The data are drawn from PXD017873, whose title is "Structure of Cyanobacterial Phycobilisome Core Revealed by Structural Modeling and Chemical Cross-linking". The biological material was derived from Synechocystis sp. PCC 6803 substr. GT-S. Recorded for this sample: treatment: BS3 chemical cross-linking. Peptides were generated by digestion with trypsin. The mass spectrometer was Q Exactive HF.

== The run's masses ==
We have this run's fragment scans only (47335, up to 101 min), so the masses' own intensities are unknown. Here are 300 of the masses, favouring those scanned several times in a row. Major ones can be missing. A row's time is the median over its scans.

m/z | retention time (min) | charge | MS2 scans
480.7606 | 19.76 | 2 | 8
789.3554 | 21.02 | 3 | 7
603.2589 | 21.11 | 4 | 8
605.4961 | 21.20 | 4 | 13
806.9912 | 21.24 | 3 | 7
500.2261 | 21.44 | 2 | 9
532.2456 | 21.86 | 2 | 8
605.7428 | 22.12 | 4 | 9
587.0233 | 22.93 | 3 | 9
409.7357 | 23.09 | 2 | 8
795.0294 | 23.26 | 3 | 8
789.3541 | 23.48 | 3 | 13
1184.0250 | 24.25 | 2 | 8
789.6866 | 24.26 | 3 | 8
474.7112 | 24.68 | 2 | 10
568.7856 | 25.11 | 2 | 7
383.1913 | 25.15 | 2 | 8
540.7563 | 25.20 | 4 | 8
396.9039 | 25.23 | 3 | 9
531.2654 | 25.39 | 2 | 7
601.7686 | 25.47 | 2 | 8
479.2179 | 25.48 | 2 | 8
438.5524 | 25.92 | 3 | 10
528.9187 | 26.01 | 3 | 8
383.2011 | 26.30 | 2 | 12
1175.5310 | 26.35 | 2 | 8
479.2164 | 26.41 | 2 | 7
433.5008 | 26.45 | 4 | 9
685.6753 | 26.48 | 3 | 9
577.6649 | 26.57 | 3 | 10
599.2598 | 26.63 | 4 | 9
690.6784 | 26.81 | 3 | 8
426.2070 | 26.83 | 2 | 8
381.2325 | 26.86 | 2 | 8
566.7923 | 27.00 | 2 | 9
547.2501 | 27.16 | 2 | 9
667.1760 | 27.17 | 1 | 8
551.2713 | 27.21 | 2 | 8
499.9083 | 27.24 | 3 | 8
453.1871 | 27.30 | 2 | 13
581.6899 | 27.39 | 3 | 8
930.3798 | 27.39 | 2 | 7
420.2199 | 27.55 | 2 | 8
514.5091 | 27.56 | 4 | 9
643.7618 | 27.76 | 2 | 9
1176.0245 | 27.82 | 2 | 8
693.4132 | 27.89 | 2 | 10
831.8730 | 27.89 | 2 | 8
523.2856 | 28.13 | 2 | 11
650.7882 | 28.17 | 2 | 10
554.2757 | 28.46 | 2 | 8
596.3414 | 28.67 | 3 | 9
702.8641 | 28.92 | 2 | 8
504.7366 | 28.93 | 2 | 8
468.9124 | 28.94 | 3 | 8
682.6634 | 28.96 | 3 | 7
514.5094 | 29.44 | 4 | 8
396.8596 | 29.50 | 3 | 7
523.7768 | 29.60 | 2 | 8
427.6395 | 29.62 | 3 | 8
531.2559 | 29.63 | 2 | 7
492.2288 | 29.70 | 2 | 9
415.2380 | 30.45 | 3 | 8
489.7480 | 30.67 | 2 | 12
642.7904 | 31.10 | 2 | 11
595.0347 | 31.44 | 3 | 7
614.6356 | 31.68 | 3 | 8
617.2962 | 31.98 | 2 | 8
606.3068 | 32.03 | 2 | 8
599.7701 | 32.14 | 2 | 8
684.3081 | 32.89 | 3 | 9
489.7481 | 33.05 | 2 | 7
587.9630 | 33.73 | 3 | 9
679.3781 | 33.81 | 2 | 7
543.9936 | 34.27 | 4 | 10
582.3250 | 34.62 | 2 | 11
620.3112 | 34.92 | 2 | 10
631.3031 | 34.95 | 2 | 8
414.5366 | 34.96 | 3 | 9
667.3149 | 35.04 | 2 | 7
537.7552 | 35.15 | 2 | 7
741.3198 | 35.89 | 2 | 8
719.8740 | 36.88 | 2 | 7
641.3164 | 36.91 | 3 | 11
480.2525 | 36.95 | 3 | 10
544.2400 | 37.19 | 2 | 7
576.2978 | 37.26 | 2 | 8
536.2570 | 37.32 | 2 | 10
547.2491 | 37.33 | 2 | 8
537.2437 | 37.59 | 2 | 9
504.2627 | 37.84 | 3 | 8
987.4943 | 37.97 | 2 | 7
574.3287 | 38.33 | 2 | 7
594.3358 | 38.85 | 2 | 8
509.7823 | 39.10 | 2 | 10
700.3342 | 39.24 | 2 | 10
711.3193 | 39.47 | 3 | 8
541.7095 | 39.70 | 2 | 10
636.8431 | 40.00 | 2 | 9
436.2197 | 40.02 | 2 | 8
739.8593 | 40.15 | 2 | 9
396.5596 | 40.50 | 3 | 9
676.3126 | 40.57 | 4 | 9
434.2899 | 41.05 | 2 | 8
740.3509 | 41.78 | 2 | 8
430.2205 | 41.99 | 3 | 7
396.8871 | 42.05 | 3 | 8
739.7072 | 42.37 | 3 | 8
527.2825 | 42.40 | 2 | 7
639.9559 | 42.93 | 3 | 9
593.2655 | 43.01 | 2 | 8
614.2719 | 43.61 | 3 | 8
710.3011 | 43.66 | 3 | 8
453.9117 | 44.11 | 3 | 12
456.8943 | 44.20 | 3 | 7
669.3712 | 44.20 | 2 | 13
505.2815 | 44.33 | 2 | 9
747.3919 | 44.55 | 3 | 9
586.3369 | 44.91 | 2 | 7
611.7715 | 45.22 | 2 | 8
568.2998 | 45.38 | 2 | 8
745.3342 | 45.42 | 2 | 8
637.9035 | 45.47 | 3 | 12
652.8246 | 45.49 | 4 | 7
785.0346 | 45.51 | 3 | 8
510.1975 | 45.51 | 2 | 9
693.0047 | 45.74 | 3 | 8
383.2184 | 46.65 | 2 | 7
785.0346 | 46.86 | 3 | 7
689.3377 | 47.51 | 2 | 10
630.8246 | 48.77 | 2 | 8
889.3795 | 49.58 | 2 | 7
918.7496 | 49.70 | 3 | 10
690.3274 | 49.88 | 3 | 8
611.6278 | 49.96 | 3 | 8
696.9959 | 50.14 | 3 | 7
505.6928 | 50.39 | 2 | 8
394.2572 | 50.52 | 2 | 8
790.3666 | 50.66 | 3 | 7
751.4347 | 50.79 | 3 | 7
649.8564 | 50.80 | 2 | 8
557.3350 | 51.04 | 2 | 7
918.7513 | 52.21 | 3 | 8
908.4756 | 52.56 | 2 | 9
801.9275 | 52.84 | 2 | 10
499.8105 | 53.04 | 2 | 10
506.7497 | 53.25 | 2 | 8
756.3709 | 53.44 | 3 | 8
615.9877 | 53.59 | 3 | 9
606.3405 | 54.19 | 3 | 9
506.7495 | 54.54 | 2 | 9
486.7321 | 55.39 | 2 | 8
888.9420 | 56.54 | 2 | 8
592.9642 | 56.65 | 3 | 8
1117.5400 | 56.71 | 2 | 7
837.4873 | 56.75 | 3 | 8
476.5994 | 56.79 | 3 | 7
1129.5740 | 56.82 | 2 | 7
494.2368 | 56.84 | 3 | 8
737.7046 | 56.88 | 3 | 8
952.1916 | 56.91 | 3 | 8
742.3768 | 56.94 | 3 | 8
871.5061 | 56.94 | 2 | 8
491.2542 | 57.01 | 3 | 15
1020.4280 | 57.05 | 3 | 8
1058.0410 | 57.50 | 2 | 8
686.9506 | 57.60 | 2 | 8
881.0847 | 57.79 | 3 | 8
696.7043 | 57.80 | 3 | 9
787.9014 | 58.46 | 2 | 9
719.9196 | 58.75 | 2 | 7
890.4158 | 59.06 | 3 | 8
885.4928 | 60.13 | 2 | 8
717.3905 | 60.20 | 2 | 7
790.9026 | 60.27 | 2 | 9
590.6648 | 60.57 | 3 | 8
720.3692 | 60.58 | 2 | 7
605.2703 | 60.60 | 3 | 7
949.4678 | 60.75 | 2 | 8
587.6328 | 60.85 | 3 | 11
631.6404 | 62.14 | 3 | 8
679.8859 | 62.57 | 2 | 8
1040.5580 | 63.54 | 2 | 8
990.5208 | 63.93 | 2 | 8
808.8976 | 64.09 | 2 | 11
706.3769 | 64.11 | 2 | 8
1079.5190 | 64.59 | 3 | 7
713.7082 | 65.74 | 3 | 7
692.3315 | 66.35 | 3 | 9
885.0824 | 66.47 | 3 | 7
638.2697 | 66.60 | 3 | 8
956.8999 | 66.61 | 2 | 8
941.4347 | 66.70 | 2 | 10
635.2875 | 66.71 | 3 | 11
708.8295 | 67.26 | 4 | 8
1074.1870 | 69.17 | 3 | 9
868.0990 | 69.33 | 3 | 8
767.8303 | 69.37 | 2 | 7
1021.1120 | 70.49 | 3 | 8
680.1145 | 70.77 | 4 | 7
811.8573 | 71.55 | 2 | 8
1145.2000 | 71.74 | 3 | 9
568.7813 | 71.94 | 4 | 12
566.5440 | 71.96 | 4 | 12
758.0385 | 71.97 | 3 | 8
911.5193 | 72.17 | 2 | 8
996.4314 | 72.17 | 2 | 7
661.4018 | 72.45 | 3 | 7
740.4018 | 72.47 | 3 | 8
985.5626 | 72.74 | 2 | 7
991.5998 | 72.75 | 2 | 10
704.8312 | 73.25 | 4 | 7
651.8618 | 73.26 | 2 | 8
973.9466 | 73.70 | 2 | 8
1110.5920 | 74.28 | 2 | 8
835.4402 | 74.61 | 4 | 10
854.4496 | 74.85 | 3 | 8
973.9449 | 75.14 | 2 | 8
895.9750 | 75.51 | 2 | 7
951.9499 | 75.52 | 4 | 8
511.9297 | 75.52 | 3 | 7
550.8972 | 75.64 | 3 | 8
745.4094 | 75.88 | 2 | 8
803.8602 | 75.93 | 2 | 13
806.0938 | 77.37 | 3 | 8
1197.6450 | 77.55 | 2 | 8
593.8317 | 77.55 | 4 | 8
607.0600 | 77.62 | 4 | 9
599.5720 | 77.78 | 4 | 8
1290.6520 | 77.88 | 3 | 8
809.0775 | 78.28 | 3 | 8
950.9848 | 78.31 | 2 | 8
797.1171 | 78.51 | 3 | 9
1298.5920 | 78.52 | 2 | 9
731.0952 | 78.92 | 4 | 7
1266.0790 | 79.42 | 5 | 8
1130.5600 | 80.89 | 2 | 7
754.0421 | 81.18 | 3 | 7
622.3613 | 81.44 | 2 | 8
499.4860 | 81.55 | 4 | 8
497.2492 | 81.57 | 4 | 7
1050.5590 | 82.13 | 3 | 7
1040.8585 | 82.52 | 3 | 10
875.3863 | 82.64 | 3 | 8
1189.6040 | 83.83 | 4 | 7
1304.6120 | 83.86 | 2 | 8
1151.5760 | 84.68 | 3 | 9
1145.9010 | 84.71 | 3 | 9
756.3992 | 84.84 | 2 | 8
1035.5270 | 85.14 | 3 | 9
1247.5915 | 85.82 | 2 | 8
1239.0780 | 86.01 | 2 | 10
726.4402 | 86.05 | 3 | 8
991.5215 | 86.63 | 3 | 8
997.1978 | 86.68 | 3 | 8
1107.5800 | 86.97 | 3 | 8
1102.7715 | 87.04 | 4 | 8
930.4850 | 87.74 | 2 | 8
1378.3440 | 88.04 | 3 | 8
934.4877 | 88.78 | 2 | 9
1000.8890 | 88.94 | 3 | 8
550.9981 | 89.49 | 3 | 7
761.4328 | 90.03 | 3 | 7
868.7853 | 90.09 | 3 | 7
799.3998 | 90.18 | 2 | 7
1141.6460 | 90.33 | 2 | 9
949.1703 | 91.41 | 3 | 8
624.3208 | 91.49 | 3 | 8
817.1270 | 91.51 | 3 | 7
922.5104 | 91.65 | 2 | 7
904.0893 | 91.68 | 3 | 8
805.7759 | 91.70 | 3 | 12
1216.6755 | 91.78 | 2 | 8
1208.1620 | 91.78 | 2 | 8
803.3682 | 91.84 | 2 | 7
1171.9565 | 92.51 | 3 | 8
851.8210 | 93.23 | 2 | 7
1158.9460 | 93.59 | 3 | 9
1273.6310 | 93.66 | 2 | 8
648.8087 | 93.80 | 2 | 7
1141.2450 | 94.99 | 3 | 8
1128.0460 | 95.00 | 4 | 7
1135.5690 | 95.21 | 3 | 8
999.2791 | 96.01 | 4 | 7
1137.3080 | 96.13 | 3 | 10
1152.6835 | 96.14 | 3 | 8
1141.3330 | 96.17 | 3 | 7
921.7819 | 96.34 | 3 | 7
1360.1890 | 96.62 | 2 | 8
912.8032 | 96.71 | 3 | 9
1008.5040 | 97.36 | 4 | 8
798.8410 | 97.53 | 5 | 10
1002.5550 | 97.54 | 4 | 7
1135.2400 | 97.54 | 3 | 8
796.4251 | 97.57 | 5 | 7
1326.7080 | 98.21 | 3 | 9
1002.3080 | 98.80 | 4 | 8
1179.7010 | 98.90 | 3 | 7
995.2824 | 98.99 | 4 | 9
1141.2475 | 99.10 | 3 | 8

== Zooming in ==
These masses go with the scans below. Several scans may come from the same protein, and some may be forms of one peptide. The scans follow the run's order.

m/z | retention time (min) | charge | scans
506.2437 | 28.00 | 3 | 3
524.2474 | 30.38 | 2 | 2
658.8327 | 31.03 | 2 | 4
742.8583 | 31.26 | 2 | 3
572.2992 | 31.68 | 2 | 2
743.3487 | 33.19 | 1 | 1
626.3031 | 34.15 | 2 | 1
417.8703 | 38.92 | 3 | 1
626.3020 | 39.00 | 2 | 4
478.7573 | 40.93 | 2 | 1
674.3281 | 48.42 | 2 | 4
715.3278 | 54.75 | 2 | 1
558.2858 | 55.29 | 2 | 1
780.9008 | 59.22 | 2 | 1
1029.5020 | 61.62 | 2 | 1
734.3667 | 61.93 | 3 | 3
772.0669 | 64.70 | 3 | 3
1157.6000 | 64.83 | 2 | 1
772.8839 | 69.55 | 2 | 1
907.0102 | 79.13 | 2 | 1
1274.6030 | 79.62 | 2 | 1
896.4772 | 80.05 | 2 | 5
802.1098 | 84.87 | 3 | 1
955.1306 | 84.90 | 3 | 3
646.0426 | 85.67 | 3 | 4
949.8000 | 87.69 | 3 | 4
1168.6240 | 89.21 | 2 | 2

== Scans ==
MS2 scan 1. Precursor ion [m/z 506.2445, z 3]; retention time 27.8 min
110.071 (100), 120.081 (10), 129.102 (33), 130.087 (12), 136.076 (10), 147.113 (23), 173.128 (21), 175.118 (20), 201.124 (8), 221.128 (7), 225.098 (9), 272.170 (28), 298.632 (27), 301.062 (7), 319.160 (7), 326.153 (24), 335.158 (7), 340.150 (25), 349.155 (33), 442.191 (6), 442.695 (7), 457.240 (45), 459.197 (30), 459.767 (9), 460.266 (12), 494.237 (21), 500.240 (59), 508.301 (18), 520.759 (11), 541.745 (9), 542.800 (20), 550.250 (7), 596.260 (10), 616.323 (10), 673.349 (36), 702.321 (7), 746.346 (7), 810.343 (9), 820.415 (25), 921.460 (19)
Matches:
* HSYAHTFGPTVGDK: high
Protein: Urease subunit alpha (ureC, P73061)
Ion assignments: 110.071 [imm(H)]; 120.081 [imm(F)]; 129.102 [y1-H2O]; 130.087 [y1-NH3]; 136.076 [imm(Y)]; 147.113 [y1]; 173.128 [TV-CO internal]; 201.124 [TV internal]; 225.098 [b2]; 298.632 [b5^2]; 319.160 [y3]; 340.150 [b6-H2O^2]; 349.155 [b6^2]; 442.191 [b8-H2O^2]; 459.197 [b4]; 500.240 [precursor-H2O^3]; 520.759 [y10-H2O^2]; 550.250 [b10^2]; 596.260 [b5]; 616.323 [y6]; 673.349 [y7]; 820.415 [y8]; 921.460 [y9]

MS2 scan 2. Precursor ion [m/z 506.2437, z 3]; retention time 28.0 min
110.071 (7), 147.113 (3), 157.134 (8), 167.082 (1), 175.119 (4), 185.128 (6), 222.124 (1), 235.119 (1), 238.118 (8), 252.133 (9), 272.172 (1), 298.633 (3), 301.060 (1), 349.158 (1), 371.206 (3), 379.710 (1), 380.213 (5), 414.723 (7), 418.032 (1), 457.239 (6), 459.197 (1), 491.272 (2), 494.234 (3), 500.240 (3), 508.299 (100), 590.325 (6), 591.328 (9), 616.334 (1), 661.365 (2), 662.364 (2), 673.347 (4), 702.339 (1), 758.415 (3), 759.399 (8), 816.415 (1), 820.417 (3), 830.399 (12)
The same precursor as scan 1 and at about the same time. The peaks in common include scan 1's b4, b5^2, b6^2, y1, y6, y7 and y8.
Matches:
* HSYAHTFGPTVGDK: fairly high
Protein: Urease subunit alpha (ureC, P73061)
Ion assignments: 110.071 [imm(H)]; 147.113 [y1]; 298.633 [b5^2]; 349.158 [b6^2]; 459.197 [b4]; 500.240 [precursor-H2O^3]; 616.334 [y6]; 673.347 [y7]; 820.417 [y8]

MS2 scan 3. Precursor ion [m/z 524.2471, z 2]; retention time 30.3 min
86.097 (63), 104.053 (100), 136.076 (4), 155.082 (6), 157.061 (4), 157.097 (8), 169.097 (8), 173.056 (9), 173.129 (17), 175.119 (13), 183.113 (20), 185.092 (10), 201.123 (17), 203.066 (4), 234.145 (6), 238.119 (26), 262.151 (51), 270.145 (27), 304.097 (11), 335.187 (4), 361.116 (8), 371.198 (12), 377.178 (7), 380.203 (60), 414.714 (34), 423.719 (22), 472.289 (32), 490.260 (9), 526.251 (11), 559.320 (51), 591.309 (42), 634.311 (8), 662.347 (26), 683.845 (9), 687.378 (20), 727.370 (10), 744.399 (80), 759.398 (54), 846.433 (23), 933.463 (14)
Matches:
* DGMGQSPLSR: high
Protein: Urease subunit alpha (ureC, P73061)
Ion assignments: 86.097 [imm(L/I)]; 104.053 [imm(M)]; 157.097 [SP-CO internal]; 173.056 [b2]; 173.129 [LS-CO internal]; 175.119 [y1]; 183.113 [LS-H2O internal]; 185.092 [SP internal]; 201.123 [LS internal]; 262.151 [y2]; 304.097 [b3]; 335.187 [y6-H2O^2]; 361.116 [b4]; 472.289 [y4]; 559.320 [y5]; 687.378 [y6]; 727.370 [y7-NH3]; 744.399 [y7]

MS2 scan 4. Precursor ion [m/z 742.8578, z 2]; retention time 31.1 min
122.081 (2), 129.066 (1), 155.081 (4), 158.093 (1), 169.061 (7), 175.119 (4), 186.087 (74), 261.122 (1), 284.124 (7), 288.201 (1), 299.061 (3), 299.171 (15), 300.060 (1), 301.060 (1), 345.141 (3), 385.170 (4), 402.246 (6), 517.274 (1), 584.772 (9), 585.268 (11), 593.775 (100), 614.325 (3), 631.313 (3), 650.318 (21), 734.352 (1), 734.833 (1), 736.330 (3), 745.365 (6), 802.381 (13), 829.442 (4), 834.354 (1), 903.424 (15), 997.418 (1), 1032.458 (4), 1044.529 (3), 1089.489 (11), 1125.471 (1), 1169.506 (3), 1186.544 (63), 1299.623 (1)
Matches:
* GQLPGETGNNDNLR: high
Protein: Urease subunit alpha (ureC, P73061)
Ion assignments: 155.081 [PG internal]; 158.093 [a2]; 169.061 [b2-NH3]; 175.119 [y1]; 186.087 [b2]; 284.124 [PGE internal]; 288.201 [y2]; 299.171 [b3]; 345.141 [GETG internal]; 385.170 [PGET internal]; 402.246 [y3]; 517.274 [y4]; 584.772 [y11-H2O^2]; 585.268 [y11-NH3^2]; 593.775 [y11^2]; 631.313 [y5]; 650.318 [y12^2]; 734.352 [precursor-NH3^2]; 745.365 [y6]; 802.381 [y7]; 903.424 [y8]; 1032.458 [y9]; 1089.489 [y10]; 1169.506 [y11-NH3]; 1186.544 [y11]; 1299.623 [y12]

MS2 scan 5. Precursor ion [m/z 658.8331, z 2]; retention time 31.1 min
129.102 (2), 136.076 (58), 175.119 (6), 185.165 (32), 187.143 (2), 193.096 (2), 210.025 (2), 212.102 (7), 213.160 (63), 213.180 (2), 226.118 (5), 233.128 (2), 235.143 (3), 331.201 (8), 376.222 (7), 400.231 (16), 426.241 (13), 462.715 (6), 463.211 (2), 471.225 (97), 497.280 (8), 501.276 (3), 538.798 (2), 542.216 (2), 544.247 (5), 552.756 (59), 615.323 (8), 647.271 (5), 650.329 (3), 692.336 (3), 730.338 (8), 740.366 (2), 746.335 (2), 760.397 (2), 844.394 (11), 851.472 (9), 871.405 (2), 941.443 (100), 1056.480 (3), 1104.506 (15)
Matches:
* VLYPNDNTPAGR: high
Protein: Alpha-1,4 glucan phosphorylase (glgP, P73546)
Ion assignments: 136.076 [imm(Y)]; 175.119 [y1]; 185.165 [a2]; 212.102 [PN internal]; 213.160 [b2]; 226.118 [PAG internal]; 376.222 [b3]; 400.231 [y4]; 462.715 [y9-NH3^2]; 471.225 [y9^2]; 501.276 [y5]; 542.216 [PNDNT internal]; 544.247 [y10-NH3^2]; 552.756 [y10^2]; 615.323 [y6]; 844.394 [y8]; 941.443 [y9]; 1104.506 [y10]

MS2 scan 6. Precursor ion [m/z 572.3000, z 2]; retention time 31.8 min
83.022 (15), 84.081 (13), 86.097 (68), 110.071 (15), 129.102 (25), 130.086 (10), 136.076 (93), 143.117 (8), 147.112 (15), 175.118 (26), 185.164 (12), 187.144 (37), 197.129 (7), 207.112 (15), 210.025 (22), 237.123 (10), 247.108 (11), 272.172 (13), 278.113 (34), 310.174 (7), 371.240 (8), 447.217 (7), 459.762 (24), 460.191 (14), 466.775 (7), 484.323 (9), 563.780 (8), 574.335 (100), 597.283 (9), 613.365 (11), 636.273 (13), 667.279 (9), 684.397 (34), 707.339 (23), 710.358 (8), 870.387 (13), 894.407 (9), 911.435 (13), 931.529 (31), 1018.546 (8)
Matches:
* (pyro)-QNPHAEIVPR: high
Protein: Alpha-1,4 glucan phosphorylase (glgP, P73546)
Ion assignments: 86.097 [imm(L/I)]; 110.071 [imm(H)]; 175.118 [y1]; 272.172 [y2]; 371.240 [y3]; 459.762 [y8^2]; 460.191 [b4]; 484.323 [y4]; 563.780 [precursor-NH3^2]; 613.365 [y5]; 684.397 [y6]

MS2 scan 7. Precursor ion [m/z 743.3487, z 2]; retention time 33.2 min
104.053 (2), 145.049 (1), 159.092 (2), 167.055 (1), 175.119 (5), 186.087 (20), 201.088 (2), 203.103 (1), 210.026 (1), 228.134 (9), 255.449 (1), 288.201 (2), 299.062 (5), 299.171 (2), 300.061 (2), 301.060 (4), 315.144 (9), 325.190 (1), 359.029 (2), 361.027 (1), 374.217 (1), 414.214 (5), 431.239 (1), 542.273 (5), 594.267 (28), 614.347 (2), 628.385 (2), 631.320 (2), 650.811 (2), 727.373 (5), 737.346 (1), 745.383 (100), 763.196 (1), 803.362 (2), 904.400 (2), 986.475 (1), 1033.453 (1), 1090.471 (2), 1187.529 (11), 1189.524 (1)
Compared with scan 4, the neutral mass is about 0.98 Da heavier. Shared peaks include scan 4's b2, b3, y1, y2 and y5. Moved by the same mass, divided by the ion's charge: that scan's y7 to 803.362, y9 to 1033.453, y10 to 1090.471, y11 to 1187.529, y11^2 to 594.267.
Matches:
* GQLPGETGN(deam)NDNLR: medium
* GQLPGETGNNDN(deam)LR: very low
* GQLPGETGNN(deam)DNLR: very low
Protein: Urease subunit alpha (ureC, P73061)
Ion assignments (top candidate): 175.119 [y1]; 186.087 [b2]; 288.201 [y2]; 299.171 [b3]; 594.267 [y11^2]; 631.320 [y5]; 650.811 [y12^2]; 803.362 [y7]; 1033.453 [y9]; 1090.471 [y10]; 1187.529 [y11]

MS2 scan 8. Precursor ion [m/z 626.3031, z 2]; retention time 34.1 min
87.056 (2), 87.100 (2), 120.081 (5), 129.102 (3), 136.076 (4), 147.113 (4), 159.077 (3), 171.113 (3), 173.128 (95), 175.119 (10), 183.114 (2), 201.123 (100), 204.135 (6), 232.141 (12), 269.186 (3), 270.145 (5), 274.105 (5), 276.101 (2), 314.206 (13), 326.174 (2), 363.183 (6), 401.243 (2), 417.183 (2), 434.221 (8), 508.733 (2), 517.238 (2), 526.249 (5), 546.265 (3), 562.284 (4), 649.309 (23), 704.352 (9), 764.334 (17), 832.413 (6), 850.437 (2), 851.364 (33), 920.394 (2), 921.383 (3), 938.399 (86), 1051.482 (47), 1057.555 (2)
Matches:
* SIISSDSQAMGR: high
Protein: Urease subunit alpha (ureC, P73061)
Ion assignments: 173.128 [a2]; 175.119 [y1]; 183.114 [b2-H2O]; 201.123 [b2]; 232.141 [y2]; 314.206 [b3]; 363.183 [y3]; 401.243 [b4]; 417.183 [y4-NH3]; 434.221 [y4]; 517.238 [y10-H2O^2]; 526.249 [y10^2]; 562.284 [y5]; 649.309 [y6]; 764.334 [y7]; 851.364 [y8]; 920.394 [y9-H2O]; 921.383 [y9-NH3]; 938.399 [y9]; 1051.482 [y10]

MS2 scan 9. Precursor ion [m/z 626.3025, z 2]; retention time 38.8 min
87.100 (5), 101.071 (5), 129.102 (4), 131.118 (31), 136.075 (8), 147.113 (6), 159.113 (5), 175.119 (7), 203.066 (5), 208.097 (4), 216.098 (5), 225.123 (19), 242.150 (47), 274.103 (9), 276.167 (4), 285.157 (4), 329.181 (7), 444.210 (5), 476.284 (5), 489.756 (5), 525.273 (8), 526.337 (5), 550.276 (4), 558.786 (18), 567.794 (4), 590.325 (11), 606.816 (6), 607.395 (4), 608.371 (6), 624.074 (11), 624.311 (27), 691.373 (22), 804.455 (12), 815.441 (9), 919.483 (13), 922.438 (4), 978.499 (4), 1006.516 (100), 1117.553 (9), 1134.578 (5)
Matches:
* SDAYAEHFLAK: medium
Protein: Slr2004 protein (slr2004, P73837), if the peptide is right
Ion assignments: 129.102 [y1-H2O]; 136.075 [imm(Y)]; 147.113 [y1]; 203.066 [b2]; 274.103 [b3]; 489.756 [y8^2]; 525.273 [y9^2]; 815.441 [y7]; 978.499 [y8]

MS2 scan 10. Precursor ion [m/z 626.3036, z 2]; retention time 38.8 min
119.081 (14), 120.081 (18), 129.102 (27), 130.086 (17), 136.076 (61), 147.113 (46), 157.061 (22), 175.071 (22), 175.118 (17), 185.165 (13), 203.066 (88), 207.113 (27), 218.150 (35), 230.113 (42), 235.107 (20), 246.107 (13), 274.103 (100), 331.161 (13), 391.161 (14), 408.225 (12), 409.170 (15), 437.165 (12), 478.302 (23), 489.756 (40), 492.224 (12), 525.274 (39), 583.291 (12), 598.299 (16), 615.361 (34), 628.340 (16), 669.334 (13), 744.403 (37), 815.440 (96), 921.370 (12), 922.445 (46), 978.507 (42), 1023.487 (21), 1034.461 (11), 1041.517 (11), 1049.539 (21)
Matches:
* SDAYAEHFLAK: high
Protein: Slr2004 protein (slr2004, P73837)
Ion assignments: 120.081 [imm(F)]; 129.102 [y1-H2O]; 130.086 [y1-NH3]; 136.076 [imm(Y)]; 147.113 [y1]; 175.071 [a2]; 203.066 [b2]; 207.113 [AY-CO internal]; 218.150 [y2]; 235.107 [AY internal]; 246.107 [a3]; 274.103 [b3]; 408.225 [y7^2]; 409.170 [a4]; 437.165 [b4]; 478.302 [y4]; 489.756 [y8^2]; 525.274 [y9^2]; 615.361 [y5]; 744.403 [y6]; 815.440 [y7]; 921.370 [b8]; 978.507 [y8]; 1034.461 [b9]; 1049.539 [y9]

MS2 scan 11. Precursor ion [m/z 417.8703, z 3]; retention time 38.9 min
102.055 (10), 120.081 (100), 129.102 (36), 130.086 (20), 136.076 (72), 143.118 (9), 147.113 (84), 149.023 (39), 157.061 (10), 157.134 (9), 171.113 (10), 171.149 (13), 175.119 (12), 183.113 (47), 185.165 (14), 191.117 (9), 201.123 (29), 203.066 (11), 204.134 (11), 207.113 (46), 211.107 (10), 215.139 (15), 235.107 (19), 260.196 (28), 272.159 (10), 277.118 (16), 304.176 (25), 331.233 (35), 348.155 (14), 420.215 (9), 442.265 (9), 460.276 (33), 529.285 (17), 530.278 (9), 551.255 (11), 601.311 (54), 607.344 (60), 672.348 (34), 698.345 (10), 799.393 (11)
Matches:
* SDAYAEHFLAK: very low
Protein: Slr2004 protein (slr2004, P73837), if the peptide is right
Ion assignments: 102.055 [imm(E)]; 120.081 [imm(F)]; 129.102 [y1-H2O]; 130.086 [y1-NH3]; 136.076 [imm(Y)]; 147.113 [y1]; 201.123 [y2-NH3]; 203.066 [b2]; 331.233 [y3]

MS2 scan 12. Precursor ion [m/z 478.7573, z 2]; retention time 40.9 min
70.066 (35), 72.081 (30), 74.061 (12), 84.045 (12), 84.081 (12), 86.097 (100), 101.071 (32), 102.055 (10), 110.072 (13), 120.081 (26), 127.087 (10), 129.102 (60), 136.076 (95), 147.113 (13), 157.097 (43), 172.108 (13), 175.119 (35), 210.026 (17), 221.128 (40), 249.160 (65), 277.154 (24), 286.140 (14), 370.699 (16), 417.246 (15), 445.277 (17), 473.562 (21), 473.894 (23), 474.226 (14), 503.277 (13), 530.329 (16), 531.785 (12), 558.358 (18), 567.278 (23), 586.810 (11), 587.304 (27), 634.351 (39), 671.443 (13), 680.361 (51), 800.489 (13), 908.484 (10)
Matches:
* YLIGEYAK: fairly high
Protein: Transaldolase (tal, P72797)
Ion assignments: 84.045 [imm(E-H2O)]; 84.081 [imm(K-NH3)]; 86.097 [imm(L/I)]; 102.055 [imm(E)]; 129.102 [y1-H2O]; 136.076 [imm(Y)]; 147.113 [y1]; 249.160 [a2]; 277.154 [b2]; 567.278 [y5]; 680.361 [y6]

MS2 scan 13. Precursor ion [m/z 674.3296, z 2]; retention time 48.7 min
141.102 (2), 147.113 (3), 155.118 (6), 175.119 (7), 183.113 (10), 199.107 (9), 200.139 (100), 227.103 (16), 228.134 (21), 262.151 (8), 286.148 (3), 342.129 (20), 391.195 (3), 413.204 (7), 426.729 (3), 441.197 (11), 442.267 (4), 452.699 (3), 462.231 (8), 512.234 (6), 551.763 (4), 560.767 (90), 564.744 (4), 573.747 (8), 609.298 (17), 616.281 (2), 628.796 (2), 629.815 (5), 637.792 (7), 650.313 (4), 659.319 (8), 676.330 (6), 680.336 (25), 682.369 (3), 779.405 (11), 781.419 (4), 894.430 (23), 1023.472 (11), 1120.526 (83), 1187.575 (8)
Matches:
* NIPEDVAFAESR: high
Protein: Urease subunit alpha (ureC, P73061)
Ion assignments: 175.119 [y1]; 199.107 [PE-CO internal]; 200.139 [a2]; 227.103 [PE internal]; 228.134 [b2]; 262.151 [y2]; 342.129 [PED internal]; 391.195 [y3]; 441.197 [PEDV internal]; 462.231 [y4]; 512.234 [PEDVA internal]; 551.763 [y10-H2O^2]; 560.767 [y10^2]; 609.298 [y5]; 650.313 [b6-H2O]; 680.336 [y6]; 779.405 [y7]; 894.430 [y8]; 1023.472 [y9]; 1120.526 [y10]

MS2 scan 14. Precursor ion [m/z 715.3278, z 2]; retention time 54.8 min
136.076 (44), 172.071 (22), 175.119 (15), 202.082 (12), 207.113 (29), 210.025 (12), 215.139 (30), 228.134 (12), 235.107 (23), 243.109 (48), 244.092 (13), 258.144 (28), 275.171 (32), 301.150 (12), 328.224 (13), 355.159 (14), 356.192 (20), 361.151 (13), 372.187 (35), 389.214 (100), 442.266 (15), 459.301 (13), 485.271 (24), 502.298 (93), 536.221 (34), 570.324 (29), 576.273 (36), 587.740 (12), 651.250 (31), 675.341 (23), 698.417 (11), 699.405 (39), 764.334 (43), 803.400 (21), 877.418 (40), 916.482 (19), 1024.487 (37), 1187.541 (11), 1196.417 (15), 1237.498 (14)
Matches:
* GNAYFLLDGC(cam)GSR: high
Protein: Slr2004 protein (slr2004, P73837)
Ion assignments: 136.076 [imm(Y)]; 172.071 [b2]; 175.119 [y1]; 243.109 [b3]; 536.221 [y5]; 651.250 [y6]; 764.334 [y7]; 877.418 [y8]; 1024.487 [y9]; 1187.541 [y10]

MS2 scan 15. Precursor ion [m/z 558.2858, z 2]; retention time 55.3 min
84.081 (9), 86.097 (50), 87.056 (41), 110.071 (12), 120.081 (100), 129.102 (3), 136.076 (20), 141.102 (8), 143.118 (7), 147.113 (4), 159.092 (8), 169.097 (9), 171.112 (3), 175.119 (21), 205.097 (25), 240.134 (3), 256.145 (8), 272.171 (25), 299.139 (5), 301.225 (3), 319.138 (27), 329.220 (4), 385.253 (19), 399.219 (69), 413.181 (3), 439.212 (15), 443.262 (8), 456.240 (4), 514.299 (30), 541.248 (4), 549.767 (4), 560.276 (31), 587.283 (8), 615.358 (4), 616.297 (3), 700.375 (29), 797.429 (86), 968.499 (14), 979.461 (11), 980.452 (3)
Matches:
* FGNPWEIPR: high
Protein: Alpha-1,4 glucan phosphorylase (glgP, P73546)
Ion assignments: 86.097 [imm(L/I)]; 87.056 [imm(N)]; 120.081 [imm(F)]; 159.092 [imm(W)]; 175.119 [y1]; 205.097 [b2]; 272.171 [y2]; 319.138 [b3]; 385.253 [y3]; 399.219 [y6^2]; 413.181 [PWE internal]; 456.240 [y7^2]; 514.299 [y4]; 549.767 [precursor-NH3^2]; 700.375 [y5]; 797.429 [y6]; 968.499 [y8]

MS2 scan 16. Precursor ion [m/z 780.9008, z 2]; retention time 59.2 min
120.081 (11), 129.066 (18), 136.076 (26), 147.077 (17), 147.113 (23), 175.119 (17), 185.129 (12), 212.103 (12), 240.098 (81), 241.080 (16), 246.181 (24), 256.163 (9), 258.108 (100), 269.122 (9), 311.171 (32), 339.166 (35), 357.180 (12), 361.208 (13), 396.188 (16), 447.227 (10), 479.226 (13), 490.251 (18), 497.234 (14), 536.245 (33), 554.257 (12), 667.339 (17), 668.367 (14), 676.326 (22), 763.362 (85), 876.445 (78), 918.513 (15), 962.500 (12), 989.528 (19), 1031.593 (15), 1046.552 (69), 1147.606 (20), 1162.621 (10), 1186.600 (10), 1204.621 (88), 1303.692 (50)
Matches:
* EQVGTGIISWEDVK: high
Protein: Slr2004 protein (slr2004, P73837)
Ion assignments: 147.113 [y1]; 240.098 [b2-H2O]; 241.080 [b2-NH3]; 246.181 [y2]; 258.108 [b2]; 339.166 [b3-H2O]; 357.180 [b3]; 361.208 [y3]; 396.188 [b4-H2O]; 490.251 [y4]; 497.234 [b5-H2O]; 554.257 [b6-H2O]; 667.339 [b7-H2O]; 676.326 [y5]; 763.362 [y6]; 876.445 [y7]; 989.528 [y8]; 1046.552 [y9]; 1147.606 [y10]; 1186.600 [y11-H2O]; 1204.621 [y11]; 1303.692 [y12]

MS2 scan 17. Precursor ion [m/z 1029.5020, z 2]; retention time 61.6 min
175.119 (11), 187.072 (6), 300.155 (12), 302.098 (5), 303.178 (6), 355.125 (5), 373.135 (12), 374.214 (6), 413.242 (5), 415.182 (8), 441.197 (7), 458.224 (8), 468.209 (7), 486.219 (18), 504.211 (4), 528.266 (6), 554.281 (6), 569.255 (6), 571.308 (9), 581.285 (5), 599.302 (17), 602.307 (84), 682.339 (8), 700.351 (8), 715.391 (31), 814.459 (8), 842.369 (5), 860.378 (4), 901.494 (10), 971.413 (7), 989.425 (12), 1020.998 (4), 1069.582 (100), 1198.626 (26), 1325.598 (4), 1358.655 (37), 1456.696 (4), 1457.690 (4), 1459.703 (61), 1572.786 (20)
Matches:
* ADGELLTC(cam)EPASVLPMAQR: high
Protein: Urease subunit alpha (ureC, P73061)
Ion assignments: 175.119 [y1]; 187.072 [b2]; 300.155 [GEL internal]; 302.098 [DGE internal]; 303.178 [y2]; 355.125 [b4-H2O]; 373.135 [b4]; 374.214 [y3]; 413.242 [GELL internal]; 415.182 [DGEL internal]; 458.224 [a5]; 468.209 [b5-H2O]; 486.219 [b5]; 504.211 [LTC(cam)E internal]; 571.308 [a6]; 599.302 [b6]; 602.307 [y5]; 682.339 [b7-H2O]; 700.351 [b7]; 715.391 [y6]; 814.459 [y7]; 842.369 [b8-H2O]; 860.378 [b8]; 901.494 [y8]; 971.413 [b9-H2O]; 989.425 [b9]; 1020.998 [precursor-NH3^2]; 1069.582 [y10]; 1198.626 [y11]; 1325.598 [b13-H2O]; 1358.655 [y12]; 1456.696 [b14]; 1457.690 [b14 isotope]; 1459.703 [y13]; 1572.786 [y14]

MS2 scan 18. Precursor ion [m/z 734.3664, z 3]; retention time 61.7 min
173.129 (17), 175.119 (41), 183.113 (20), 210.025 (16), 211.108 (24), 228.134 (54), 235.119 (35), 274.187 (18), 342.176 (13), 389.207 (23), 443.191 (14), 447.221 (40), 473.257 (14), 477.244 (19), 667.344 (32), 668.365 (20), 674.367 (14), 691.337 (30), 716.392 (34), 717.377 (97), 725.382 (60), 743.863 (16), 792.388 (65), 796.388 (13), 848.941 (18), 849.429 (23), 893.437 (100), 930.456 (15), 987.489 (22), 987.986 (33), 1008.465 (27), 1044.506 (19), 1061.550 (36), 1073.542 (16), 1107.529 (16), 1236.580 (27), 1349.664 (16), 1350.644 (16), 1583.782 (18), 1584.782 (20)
Matches:
* LNNYLPHIEVDPETYEVR: high
Protein: Urease subunit alpha (ureC, P73061)
Ion assignments: 175.119 [y1]; 211.108 [b2-NH3]; 228.134 [b2]; 235.119 [PH internal]; 274.187 [y2]; 342.176 [b3]; 447.221 [y7^2]; 477.244 [PHIE internal]; 667.344 [y5]; 691.337 [PHIEVD internal]; 743.863 [y12^2]; 792.388 [y13^2]; 796.388 [y6]; 848.941 [y14^2]; 893.437 [y7]; 930.456 [y15^2]; 987.489 [y16^2]; 987.986 [y16^2 isotope]; 1008.465 [y8]; 1044.506 [y17^2]; 1107.529 [y9]; 1236.580 [y10]; 1349.664 [y11]; 1583.782 [y13]; 1584.782 [y13 isotope]

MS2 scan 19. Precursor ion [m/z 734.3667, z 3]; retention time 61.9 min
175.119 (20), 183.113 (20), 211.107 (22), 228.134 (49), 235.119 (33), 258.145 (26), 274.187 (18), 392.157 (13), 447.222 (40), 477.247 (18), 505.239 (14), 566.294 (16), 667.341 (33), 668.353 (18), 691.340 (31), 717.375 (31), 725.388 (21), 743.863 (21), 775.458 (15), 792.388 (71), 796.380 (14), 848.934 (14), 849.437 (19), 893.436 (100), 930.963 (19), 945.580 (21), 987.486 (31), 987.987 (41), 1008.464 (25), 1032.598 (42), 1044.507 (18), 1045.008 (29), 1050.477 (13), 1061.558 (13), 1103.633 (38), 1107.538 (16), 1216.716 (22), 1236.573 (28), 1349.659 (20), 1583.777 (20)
Same precursor as scan 18 and at about the same time. Shared peaks include scan 18's y10, y11, y12^2, y13, y13^2, y14^2, y16^2 and y17^2.
Matches:
* LNNYLPHIEVDPETYEVR: high
Protein: Urease subunit alpha (ureC, P73061)
Ion assignments: 175.119 [y1]; 211.107 [b2-NH3]; 228.134 [b2]; 235.119 [PH internal]; 274.187 [y2]; 392.157 [NNY internal]; 447.222 [y7^2]; 477.247 [a4]; 505.239 [b4]; 566.294 [y4]; 667.341 [y5]; 691.340 [PHIEVD internal]; 743.863 [y12^2]; 792.388 [y13^2]; 796.380 [y6]; 848.934 [y14^2]; 849.437 [y14^2 isotope]; 893.436 [y7]; 987.486 [y16^2]; 987.987 [y16^2 isotope]; 1008.464 [y8]; 1044.507 [y17^2]; 1045.008 [y17^2 isotope]; 1107.538 [y9]; 1236.573 [y10]; 1349.659 [y11]; 1583.777 [y13]

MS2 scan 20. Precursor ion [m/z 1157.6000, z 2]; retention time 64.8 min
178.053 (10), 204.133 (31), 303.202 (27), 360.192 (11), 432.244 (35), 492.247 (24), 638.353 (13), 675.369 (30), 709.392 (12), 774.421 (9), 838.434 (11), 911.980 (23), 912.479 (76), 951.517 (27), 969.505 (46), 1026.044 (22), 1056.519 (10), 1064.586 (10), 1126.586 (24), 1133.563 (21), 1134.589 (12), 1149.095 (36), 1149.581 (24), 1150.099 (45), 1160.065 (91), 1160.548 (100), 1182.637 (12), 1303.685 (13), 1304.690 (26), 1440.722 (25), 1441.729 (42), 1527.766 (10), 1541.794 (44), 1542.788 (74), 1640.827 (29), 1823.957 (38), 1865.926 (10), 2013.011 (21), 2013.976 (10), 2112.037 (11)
Matches:
* YTINPAITHGISEEIGSVEVGK: fairly high
Protein: Urease subunit alpha (ureC, P73061)
Ion assignments: 204.133 [y2]; 303.202 [y3]; 360.192 [b3-H2O]; 432.244 [y4]; 492.247 [b4]; 675.369 [y7]; 911.980 [y18^2]; 1133.563 [y11]; 1149.095 [precursor-NH3^2]; 1303.685 [y13]; 1440.722 [y14]; 1441.729 [y14 isotope]; 1541.794 [y15]; 1542.788 [y15 isotope]; 1865.926 [b18-NH3]

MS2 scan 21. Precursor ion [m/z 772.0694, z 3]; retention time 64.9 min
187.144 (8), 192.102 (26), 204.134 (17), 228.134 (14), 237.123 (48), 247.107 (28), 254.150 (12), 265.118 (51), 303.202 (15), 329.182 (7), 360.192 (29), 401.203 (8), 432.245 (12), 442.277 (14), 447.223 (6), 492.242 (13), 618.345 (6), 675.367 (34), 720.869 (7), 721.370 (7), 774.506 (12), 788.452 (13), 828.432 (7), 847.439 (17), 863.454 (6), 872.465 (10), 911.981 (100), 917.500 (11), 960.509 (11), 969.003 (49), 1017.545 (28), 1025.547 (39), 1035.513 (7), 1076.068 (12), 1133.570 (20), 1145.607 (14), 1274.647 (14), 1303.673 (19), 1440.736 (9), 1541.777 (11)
Same neutral mass as scan 20, at another charge and at about the same time. Recurring here: that scan's y3, y4, y7, y11, y13, y14, y15 and y18^2.
Matches:
* YTINPAITHGISEEIGSVEVGK: high
Protein: Urease subunit alpha (ureC, P73061)
Ion assignments: 204.134 [y2]; 228.134 [IN internal]; 237.123 [a2]; 247.107 [b2-H2O]; 265.118 [b2]; 303.202 [y3]; 329.182 [y7-H2O^2]; 360.192 [b3-H2O]; 432.245 [y4]; 492.242 [b4]; 618.345 [y6]; 675.367 [y7]; 720.869 [y14^2]; 721.370 [y14^2 isotope]; 788.452 [y8]; 863.454 [y17^2]; 911.981 [y18^2]; 917.500 [y9]; 969.003 [y19^2]; 1025.547 [y20^2]; 1076.068 [y21^2]; 1133.570 [y11]; 1303.673 [y13]; 1440.736 [y14]; 1541.777 [y15]

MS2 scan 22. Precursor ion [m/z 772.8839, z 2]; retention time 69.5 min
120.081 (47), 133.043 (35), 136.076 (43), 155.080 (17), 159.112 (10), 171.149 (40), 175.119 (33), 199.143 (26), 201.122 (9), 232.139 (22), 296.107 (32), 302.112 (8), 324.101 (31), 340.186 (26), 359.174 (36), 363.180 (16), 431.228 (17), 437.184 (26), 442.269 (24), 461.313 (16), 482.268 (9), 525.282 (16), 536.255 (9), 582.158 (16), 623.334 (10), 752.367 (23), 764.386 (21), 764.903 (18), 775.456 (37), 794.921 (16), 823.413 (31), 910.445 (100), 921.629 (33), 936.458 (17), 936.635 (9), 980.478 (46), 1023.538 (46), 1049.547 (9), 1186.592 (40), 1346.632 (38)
Matches:
* VVC(cam)YLSAEFLMGR: high
Protein: Alpha-1,4 glucan phosphorylase (glgP, P73546)
Ion assignments: 120.081 [imm(F)]; 133.043 [imm(C(cam))]; 136.076 [imm(Y)]; 171.149 [a2]; 175.119 [y1]; 199.143 [b2]; 201.122 [LS internal]; 232.139 [y2]; 296.107 [C(cam)Y-CO internal]; 324.101 [C(cam)Y internal]; 359.174 [b3]; 363.180 [y3]; 437.184 [C(cam)YL internal]; 536.255 [VC(cam)YL internal]; 623.334 [y5]; 752.367 [y6]; 823.413 [y7]; 910.445 [y8]; 1023.538 [y9]; 1186.592 [y10]; 1346.632 [y11]

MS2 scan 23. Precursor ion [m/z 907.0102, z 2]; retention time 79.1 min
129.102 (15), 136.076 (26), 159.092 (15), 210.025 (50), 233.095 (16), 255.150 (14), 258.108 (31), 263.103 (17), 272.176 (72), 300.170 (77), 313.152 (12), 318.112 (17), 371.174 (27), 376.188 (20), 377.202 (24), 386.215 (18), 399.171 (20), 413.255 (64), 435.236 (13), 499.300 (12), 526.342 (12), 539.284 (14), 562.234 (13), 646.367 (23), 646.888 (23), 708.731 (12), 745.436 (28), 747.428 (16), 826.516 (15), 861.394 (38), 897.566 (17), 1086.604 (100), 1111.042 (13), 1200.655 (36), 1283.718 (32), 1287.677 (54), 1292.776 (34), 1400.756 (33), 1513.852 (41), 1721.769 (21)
Matches:
* WILLSNPELSALVTEK: fairly high
Protein: Alpha-1,4 glucan phosphorylase (glgP, P73546)
Ion assignments: 129.102 [y1-H2O]; 159.092 [imm(W)]; 272.176 [a2]; 300.170 [b2]; 377.202 [y3]; 413.255 [b3]; 526.342 [b4]; 747.428 [y7]; 1086.604 [y10]; 1200.655 [y11]; 1287.677 [y12]; 1400.756 [y13]; 1513.852 [y14]

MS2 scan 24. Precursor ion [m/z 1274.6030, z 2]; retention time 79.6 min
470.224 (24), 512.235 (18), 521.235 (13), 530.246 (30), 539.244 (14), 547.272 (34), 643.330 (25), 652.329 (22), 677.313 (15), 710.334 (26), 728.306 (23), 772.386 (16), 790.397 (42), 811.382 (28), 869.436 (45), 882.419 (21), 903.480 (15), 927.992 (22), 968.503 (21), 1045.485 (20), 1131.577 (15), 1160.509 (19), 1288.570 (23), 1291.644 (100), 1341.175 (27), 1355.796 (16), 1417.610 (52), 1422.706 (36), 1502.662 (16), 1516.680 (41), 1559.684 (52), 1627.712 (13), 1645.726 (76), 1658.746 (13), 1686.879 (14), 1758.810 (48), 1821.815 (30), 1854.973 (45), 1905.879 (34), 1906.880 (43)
Matches:
* LADTELFIEVEQDYATYGDEVK: high
Protein: Urease subunit alpha (ureC, P73061)
Ion assignments: 512.235 [b5-H2O]; 530.246 [b5]; 547.272 [y5]; 643.330 [b6]; 710.334 [y6]; 772.386 [b7-H2O]; 790.397 [b7]; 811.382 [y7]; 882.419 [y8]; 903.480 [b8]; 1045.485 [y9]; 1160.509 [y10]; 1288.570 [y11]; 1417.610 [y12]; 1516.680 [y13]; 1627.712 [y14-H2O]; 1645.726 [y14]; 1758.810 [y15]; 1905.879 [y16]; 1906.880 [y16 isotope]

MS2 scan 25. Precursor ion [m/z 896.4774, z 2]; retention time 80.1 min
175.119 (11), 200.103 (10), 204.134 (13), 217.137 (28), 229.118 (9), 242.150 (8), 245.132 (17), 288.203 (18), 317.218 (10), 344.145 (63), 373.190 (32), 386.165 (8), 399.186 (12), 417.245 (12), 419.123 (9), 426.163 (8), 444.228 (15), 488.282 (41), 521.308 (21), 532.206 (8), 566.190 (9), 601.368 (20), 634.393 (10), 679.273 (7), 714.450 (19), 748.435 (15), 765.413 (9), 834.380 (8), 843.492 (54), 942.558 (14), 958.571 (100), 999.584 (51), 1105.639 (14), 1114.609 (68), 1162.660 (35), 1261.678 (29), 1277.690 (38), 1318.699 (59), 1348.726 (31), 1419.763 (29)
Matches:
* MLQAADGFPINLGFLGK: high
Protein: Urease subunit alpha (ureC, P73061)
Ion assignments: 200.103 [QA internal]; 204.134 [y2]; 217.137 [a2]; 242.150 [LQ internal]; 245.132 [b2]; 317.218 [y3]; 373.190 [b3]; 386.165 [QAAD internal]; 444.228 [b4]; 521.308 [y5]; 634.393 [y6]; 748.435 [y7]; 765.413 [y15-H2O^2]; 834.380 [b8]; 958.571 [y9]; 1105.639 [y10]; 1162.660 [y11]; 1277.690 [y12]; 1348.726 [y13]; 1419.763 [y14]

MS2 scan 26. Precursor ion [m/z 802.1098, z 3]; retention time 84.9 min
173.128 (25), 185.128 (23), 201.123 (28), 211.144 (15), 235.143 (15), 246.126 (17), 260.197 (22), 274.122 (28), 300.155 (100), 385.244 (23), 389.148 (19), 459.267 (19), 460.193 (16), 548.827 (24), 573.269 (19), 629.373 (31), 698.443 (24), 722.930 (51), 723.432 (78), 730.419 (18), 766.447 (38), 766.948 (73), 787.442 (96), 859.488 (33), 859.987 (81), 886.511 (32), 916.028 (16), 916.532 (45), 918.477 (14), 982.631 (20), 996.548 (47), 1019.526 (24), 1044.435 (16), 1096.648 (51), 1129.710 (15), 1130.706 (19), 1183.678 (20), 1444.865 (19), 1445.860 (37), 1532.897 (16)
Matches:
* LADLC(cam)LWSPAFFGVKPELVIK as its M+1 isotope: high
Protein: Urease subunit alpha (ureC, P73061)
Ion assignments: 185.128 [b2]; 260.197 [y2]; 300.155 [b3]; 389.148 [DLC(cam) internal]; 573.269 [b5]; 698.443 [y6]; 722.930 [y13^2]; 723.432 [y13^2 isotope]; 766.447 [y14^2]; 766.948 [y14^2 isotope]; 859.488 [y15^2]; 859.987 [y15^2 isotope]; 916.028 [y16^2]; 916.532 [y16^2 isotope]; 982.631 [y9]; 1129.710 [y10]; 1130.706 [y10 isotope]; 1444.865 [y13]; 1445.860 [y13 isotope]

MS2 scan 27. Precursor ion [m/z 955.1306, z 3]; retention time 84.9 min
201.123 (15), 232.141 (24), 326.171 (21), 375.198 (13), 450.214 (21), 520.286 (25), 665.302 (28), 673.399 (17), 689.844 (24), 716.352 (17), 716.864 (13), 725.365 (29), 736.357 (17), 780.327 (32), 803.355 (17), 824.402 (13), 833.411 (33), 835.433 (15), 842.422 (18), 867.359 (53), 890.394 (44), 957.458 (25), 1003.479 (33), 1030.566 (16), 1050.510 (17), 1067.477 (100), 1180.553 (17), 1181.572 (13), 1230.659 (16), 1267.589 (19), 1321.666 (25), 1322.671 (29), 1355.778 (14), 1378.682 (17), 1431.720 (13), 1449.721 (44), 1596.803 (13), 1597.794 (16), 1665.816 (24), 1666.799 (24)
Matches:
* ETIAAEDILHDLGAFSIISSDSQAM(ox)GR: fairly high
Protein: Urease subunit alpha (ureC, P73061)
Ion assignments: 201.123 [SI internal]; 232.141 [y2]; 326.171 [b3-H2O]; 450.214 [y4]; 665.302 [y6]; 689.844 [b13^2]; 716.352 [b14-H2O^2]; 725.365 [b14^2]; 780.327 [y7]; 833.411 [b16-H2O^2]; 842.422 [b16^2]; 867.359 [y8]; 890.394 [y9-CH4SO]; 1003.479 [y10-CH4SO]; 1067.477 [y10]; 1180.553 [y11]; 1267.589 [y12]; 1321.666 [b12]; 1322.671 [b12 isotope]; 1378.682 [b13]; 1431.720 [b14-H2O]; 1449.721 [b14]; 1596.803 [b15]; 1597.794 [b15 isotope]; 1665.816 [b16-H2O]

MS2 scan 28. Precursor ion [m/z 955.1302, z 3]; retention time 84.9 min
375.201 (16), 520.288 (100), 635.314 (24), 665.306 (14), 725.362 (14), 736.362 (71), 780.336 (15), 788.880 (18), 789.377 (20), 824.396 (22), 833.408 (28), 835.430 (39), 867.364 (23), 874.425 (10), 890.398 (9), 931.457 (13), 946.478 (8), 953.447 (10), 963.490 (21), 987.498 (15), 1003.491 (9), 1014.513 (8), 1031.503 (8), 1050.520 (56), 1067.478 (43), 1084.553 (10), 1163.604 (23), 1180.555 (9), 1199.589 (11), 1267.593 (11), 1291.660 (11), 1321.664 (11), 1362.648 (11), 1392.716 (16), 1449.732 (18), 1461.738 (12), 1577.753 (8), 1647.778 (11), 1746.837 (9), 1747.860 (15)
Same precursor as scan 27 and at about the same time. Shared peaks include scan 27's b14, b14^2, y6, y7, y8, y10, y11 and y12.
Matches:
* ETIAAEDILHDLGAFSIISSDSQAM(ox)GR: fairly high
Protein: Urease subunit alpha (ureC, P73061)
Ion assignments: 665.306 [y6]; 725.362 [b14^2]; 780.336 [y7]; 833.408 [b16-H2O^2]; 867.364 [y8]; 890.398 [y9-CH4SO]; 946.478 [b18-H2O^2]; 1067.478 [y10]; 1180.555 [y11]; 1267.593 [y12]; 1321.664 [b12]; 1449.732 [b14]

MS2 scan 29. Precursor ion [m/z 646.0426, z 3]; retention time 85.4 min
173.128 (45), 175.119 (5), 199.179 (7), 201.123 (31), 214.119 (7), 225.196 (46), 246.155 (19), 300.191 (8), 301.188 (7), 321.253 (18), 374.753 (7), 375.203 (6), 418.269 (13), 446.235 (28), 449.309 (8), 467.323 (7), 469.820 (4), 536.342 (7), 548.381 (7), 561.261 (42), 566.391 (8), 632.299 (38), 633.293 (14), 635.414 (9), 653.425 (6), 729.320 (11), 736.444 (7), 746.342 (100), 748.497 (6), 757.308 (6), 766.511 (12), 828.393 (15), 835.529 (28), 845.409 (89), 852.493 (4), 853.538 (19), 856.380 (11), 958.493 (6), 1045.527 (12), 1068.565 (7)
Matches: no confident match

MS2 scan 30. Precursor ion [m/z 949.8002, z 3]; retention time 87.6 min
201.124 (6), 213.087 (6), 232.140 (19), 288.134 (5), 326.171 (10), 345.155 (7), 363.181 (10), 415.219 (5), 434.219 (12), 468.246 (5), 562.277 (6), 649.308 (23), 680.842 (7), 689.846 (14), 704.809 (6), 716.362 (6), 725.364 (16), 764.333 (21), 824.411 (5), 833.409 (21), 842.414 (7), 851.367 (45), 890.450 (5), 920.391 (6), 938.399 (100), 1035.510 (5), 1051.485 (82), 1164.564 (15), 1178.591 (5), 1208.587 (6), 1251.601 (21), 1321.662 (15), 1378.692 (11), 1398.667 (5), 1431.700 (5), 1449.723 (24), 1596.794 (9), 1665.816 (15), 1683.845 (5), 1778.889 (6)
Relative to scan 28, the neutral mass is about 15.99 Da lighter. Shared peaks include that scan's b12, b14 and b14^2. Moved by the same mass: that scan's y6 to 649.308, y7 to 764.333, y8 to 851.367, y10 to 1051.485, y11 to 1164.564.
Matches:
* ETIAAEDILHDLGAFSIISSDSQAMGR: high
Protein: Urease subunit alpha (ureC, P73061)
Ion assignments: 201.124 [SI internal]; 213.087 [b2-H2O]; 232.140 [y2]; 326.171 [b3-H2O]; 363.181 [y3]; 415.219 [b4]; 434.219 [y4]; 468.246 [b5-H2O]; 562.277 [y5]; 649.308 [y6]; 680.842 [b13-H2O^2]; 689.846 [b13^2]; 716.362 [b14-H2O^2]; 725.364 [b14^2]; 764.333 [y7]; 833.409 [b16-H2O^2]; 842.414 [b16^2]; 851.367 [y8]; 920.391 [y9-H2O]; 938.399 [y9]; 1051.485 [y10]; 1164.564 [y11]; 1208.587 [b11]; 1251.601 [y12]; 1321.662 [b12]; 1378.692 [b13]; 1398.667 [y13]; 1431.700 [b14-H2O]; 1449.723 [b14]; 1596.794 [b15]; 1665.816 [b16-H2O]; 1778.889 [b17-H2O]

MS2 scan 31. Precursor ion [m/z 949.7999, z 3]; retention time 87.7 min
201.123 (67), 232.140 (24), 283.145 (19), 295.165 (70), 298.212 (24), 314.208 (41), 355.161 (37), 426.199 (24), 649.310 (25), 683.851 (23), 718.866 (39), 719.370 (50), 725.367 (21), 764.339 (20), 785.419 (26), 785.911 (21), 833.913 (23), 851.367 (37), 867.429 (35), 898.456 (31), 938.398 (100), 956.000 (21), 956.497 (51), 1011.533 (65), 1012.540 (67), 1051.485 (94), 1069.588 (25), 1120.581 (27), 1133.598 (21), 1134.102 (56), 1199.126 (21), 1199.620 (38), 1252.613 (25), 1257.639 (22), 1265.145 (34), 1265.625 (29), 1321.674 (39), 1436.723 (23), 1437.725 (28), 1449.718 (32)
Same precursor as scan 30 and at about the same time. Recurring here: scan 30's b14, b14^2, y2, y6, y7, y8, y9 and y10.
Matches:
* ETIAAEDILHDLGAFSIISSDSQAMGR: fairly high
Protein: Urease subunit alpha (ureC, P73061)
Ion assignments: 232.140 [y2]; 314.208 [SII internal]; 649.310 [y6]; 725.367 [b14^2]; 764.339 [y7]; 851.367 [y8]; 938.398 [y9]; 956.497 [b9]; 1051.485 [y10]; 1252.613 [y24^2]; 1321.674 [b12]; 1449.718 [b14]

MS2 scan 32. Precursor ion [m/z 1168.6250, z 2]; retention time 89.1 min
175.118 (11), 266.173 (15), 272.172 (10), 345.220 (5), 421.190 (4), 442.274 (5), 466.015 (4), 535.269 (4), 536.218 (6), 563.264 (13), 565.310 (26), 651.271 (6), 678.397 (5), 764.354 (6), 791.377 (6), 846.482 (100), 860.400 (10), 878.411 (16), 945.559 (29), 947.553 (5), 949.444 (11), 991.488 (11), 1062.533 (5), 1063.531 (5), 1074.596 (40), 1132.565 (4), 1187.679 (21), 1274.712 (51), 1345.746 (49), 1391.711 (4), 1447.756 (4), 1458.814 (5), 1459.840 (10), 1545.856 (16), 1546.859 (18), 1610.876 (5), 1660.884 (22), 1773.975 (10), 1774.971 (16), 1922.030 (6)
Matches:
* LAAC(cam)FLDSLASLEVPAIGYGIR: high
Protein: Alpha-1,4 glucan phosphorylase (glgP, P73546)
Ion assignments: 175.118 [y1]; 345.220 [y3]; 421.190 [C(cam)FL internal]; 535.269 [a5]; 536.218 [C(cam)FLD internal]; 563.264 [b5]; 565.310 [y5]; 678.397 [y6]; 791.377 [b7]; 846.482 [y8]; 860.400 [b8-H2O]; 878.411 [b8]; 945.559 [y9]; 991.488 [b9]; 1062.533 [b10]; 1063.531 [b10 isotope]; 1074.596 [y10]; 1187.679 [y11]; 1274.712 [y12]; 1345.746 [y13]; 1391.711 [b13]; 1458.814 [y14]; 1545.856 [y15]; 1546.859 [y15 isotope]; 1660.884 [y16]; 1773.975 [y17]; 1774.971 [y17 isotope]

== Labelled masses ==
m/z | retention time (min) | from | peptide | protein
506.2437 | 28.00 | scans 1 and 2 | HSYAHTFGPTVGDK | ureC
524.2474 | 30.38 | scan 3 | DGMGQSPLSR | ureC
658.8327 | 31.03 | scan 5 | VLYPNDNTPAGR | glgP
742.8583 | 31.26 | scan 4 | GQLPGETGNNDNLR | ureC
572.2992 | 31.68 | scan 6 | (pyro)-QNPHAEIVPR | glgP
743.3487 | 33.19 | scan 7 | GQLPGETGN(deam)NDNLR (site uncertain) | ureC
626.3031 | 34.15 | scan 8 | SIISSDSQAMGR | ureC
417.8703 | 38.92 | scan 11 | SDAYAEHFLAK (only a guess) | Slr2004 protein (P73837), if the peptide is right
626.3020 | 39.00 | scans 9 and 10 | SDAYAEHFLAK | Slr2004 protein (P73837)
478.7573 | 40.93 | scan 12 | YLIGEYAK | tal
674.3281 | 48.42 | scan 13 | NIPEDVAFAESR | ureC
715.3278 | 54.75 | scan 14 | GNAYFLLDGC(cam)GSR | Slr2004 protein (P73837)
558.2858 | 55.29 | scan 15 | FGNPWEIPR | glgP
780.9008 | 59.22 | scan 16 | EQVGTGIISWEDVK | Slr2004 protein (P73837)
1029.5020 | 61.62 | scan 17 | ADGELLTC(cam)EPASVLPMAQR | ureC
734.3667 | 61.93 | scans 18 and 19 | LNNYLPHIEVDPETYEVR | ureC
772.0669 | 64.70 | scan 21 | YTINPAITHGISEEIGSVEVGK | ureC
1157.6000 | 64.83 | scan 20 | YTINPAITHGISEEIGSVEVGK | ureC
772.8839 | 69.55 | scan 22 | VVC(cam)YLSAEFLMGR | glgP
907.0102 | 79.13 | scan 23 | WILLSNPELSALVTEK | glgP
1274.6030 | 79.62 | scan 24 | LADTELFIEVEQDYATYGDEVK | ureC
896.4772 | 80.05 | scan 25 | MLQAADGFPINLGFLGK | ureC
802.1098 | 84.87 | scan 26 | LADLC(cam)LWSPAFFGVKPELVIK as its M+1 isotope | ureC
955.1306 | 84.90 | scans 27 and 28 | ETIAAEDILHDLGAFSIISSDSQAM(ox)GR | ureC
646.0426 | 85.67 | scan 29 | unassigned | -
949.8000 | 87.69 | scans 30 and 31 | ETIAAEDILHDLGAFSIISSDSQAMGR | ureC
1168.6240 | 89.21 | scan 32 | LAAC(cam)FLDSLASLEVPAIGYGIR | glgP

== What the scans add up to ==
- Scans 1, 2, 3, 4, 7, 8, 13, 17, 18, 19, 20, 21, 24, 25, 26, 27, 28, 30 and 31: 12 peptides of Urease subunit alpha (ureC, P73061). These scans cover residues 8-21, 24-45, 54-63, 182-198, 327-338, 342-368, 388-401, 409-451 and 529-565 of its 569 residues.
- Scans 5, 6, 15, 22, 23 and 32: 6 peptides of Alpha-1,4 glucan phosphorylase (glgP, P73546). These scans cover residues 95-107, 153-174, 199-207, 297-308, 502-517 and 603-612 of its 855 residues.
- Scans 10, 14 and 16: 3 peptides of Slr2004 protein (slr2004, P73837). These scans cover residues 92-102, 225-237 and 329-342 of its 474 residues. Scans 9 and 11 may belong here too.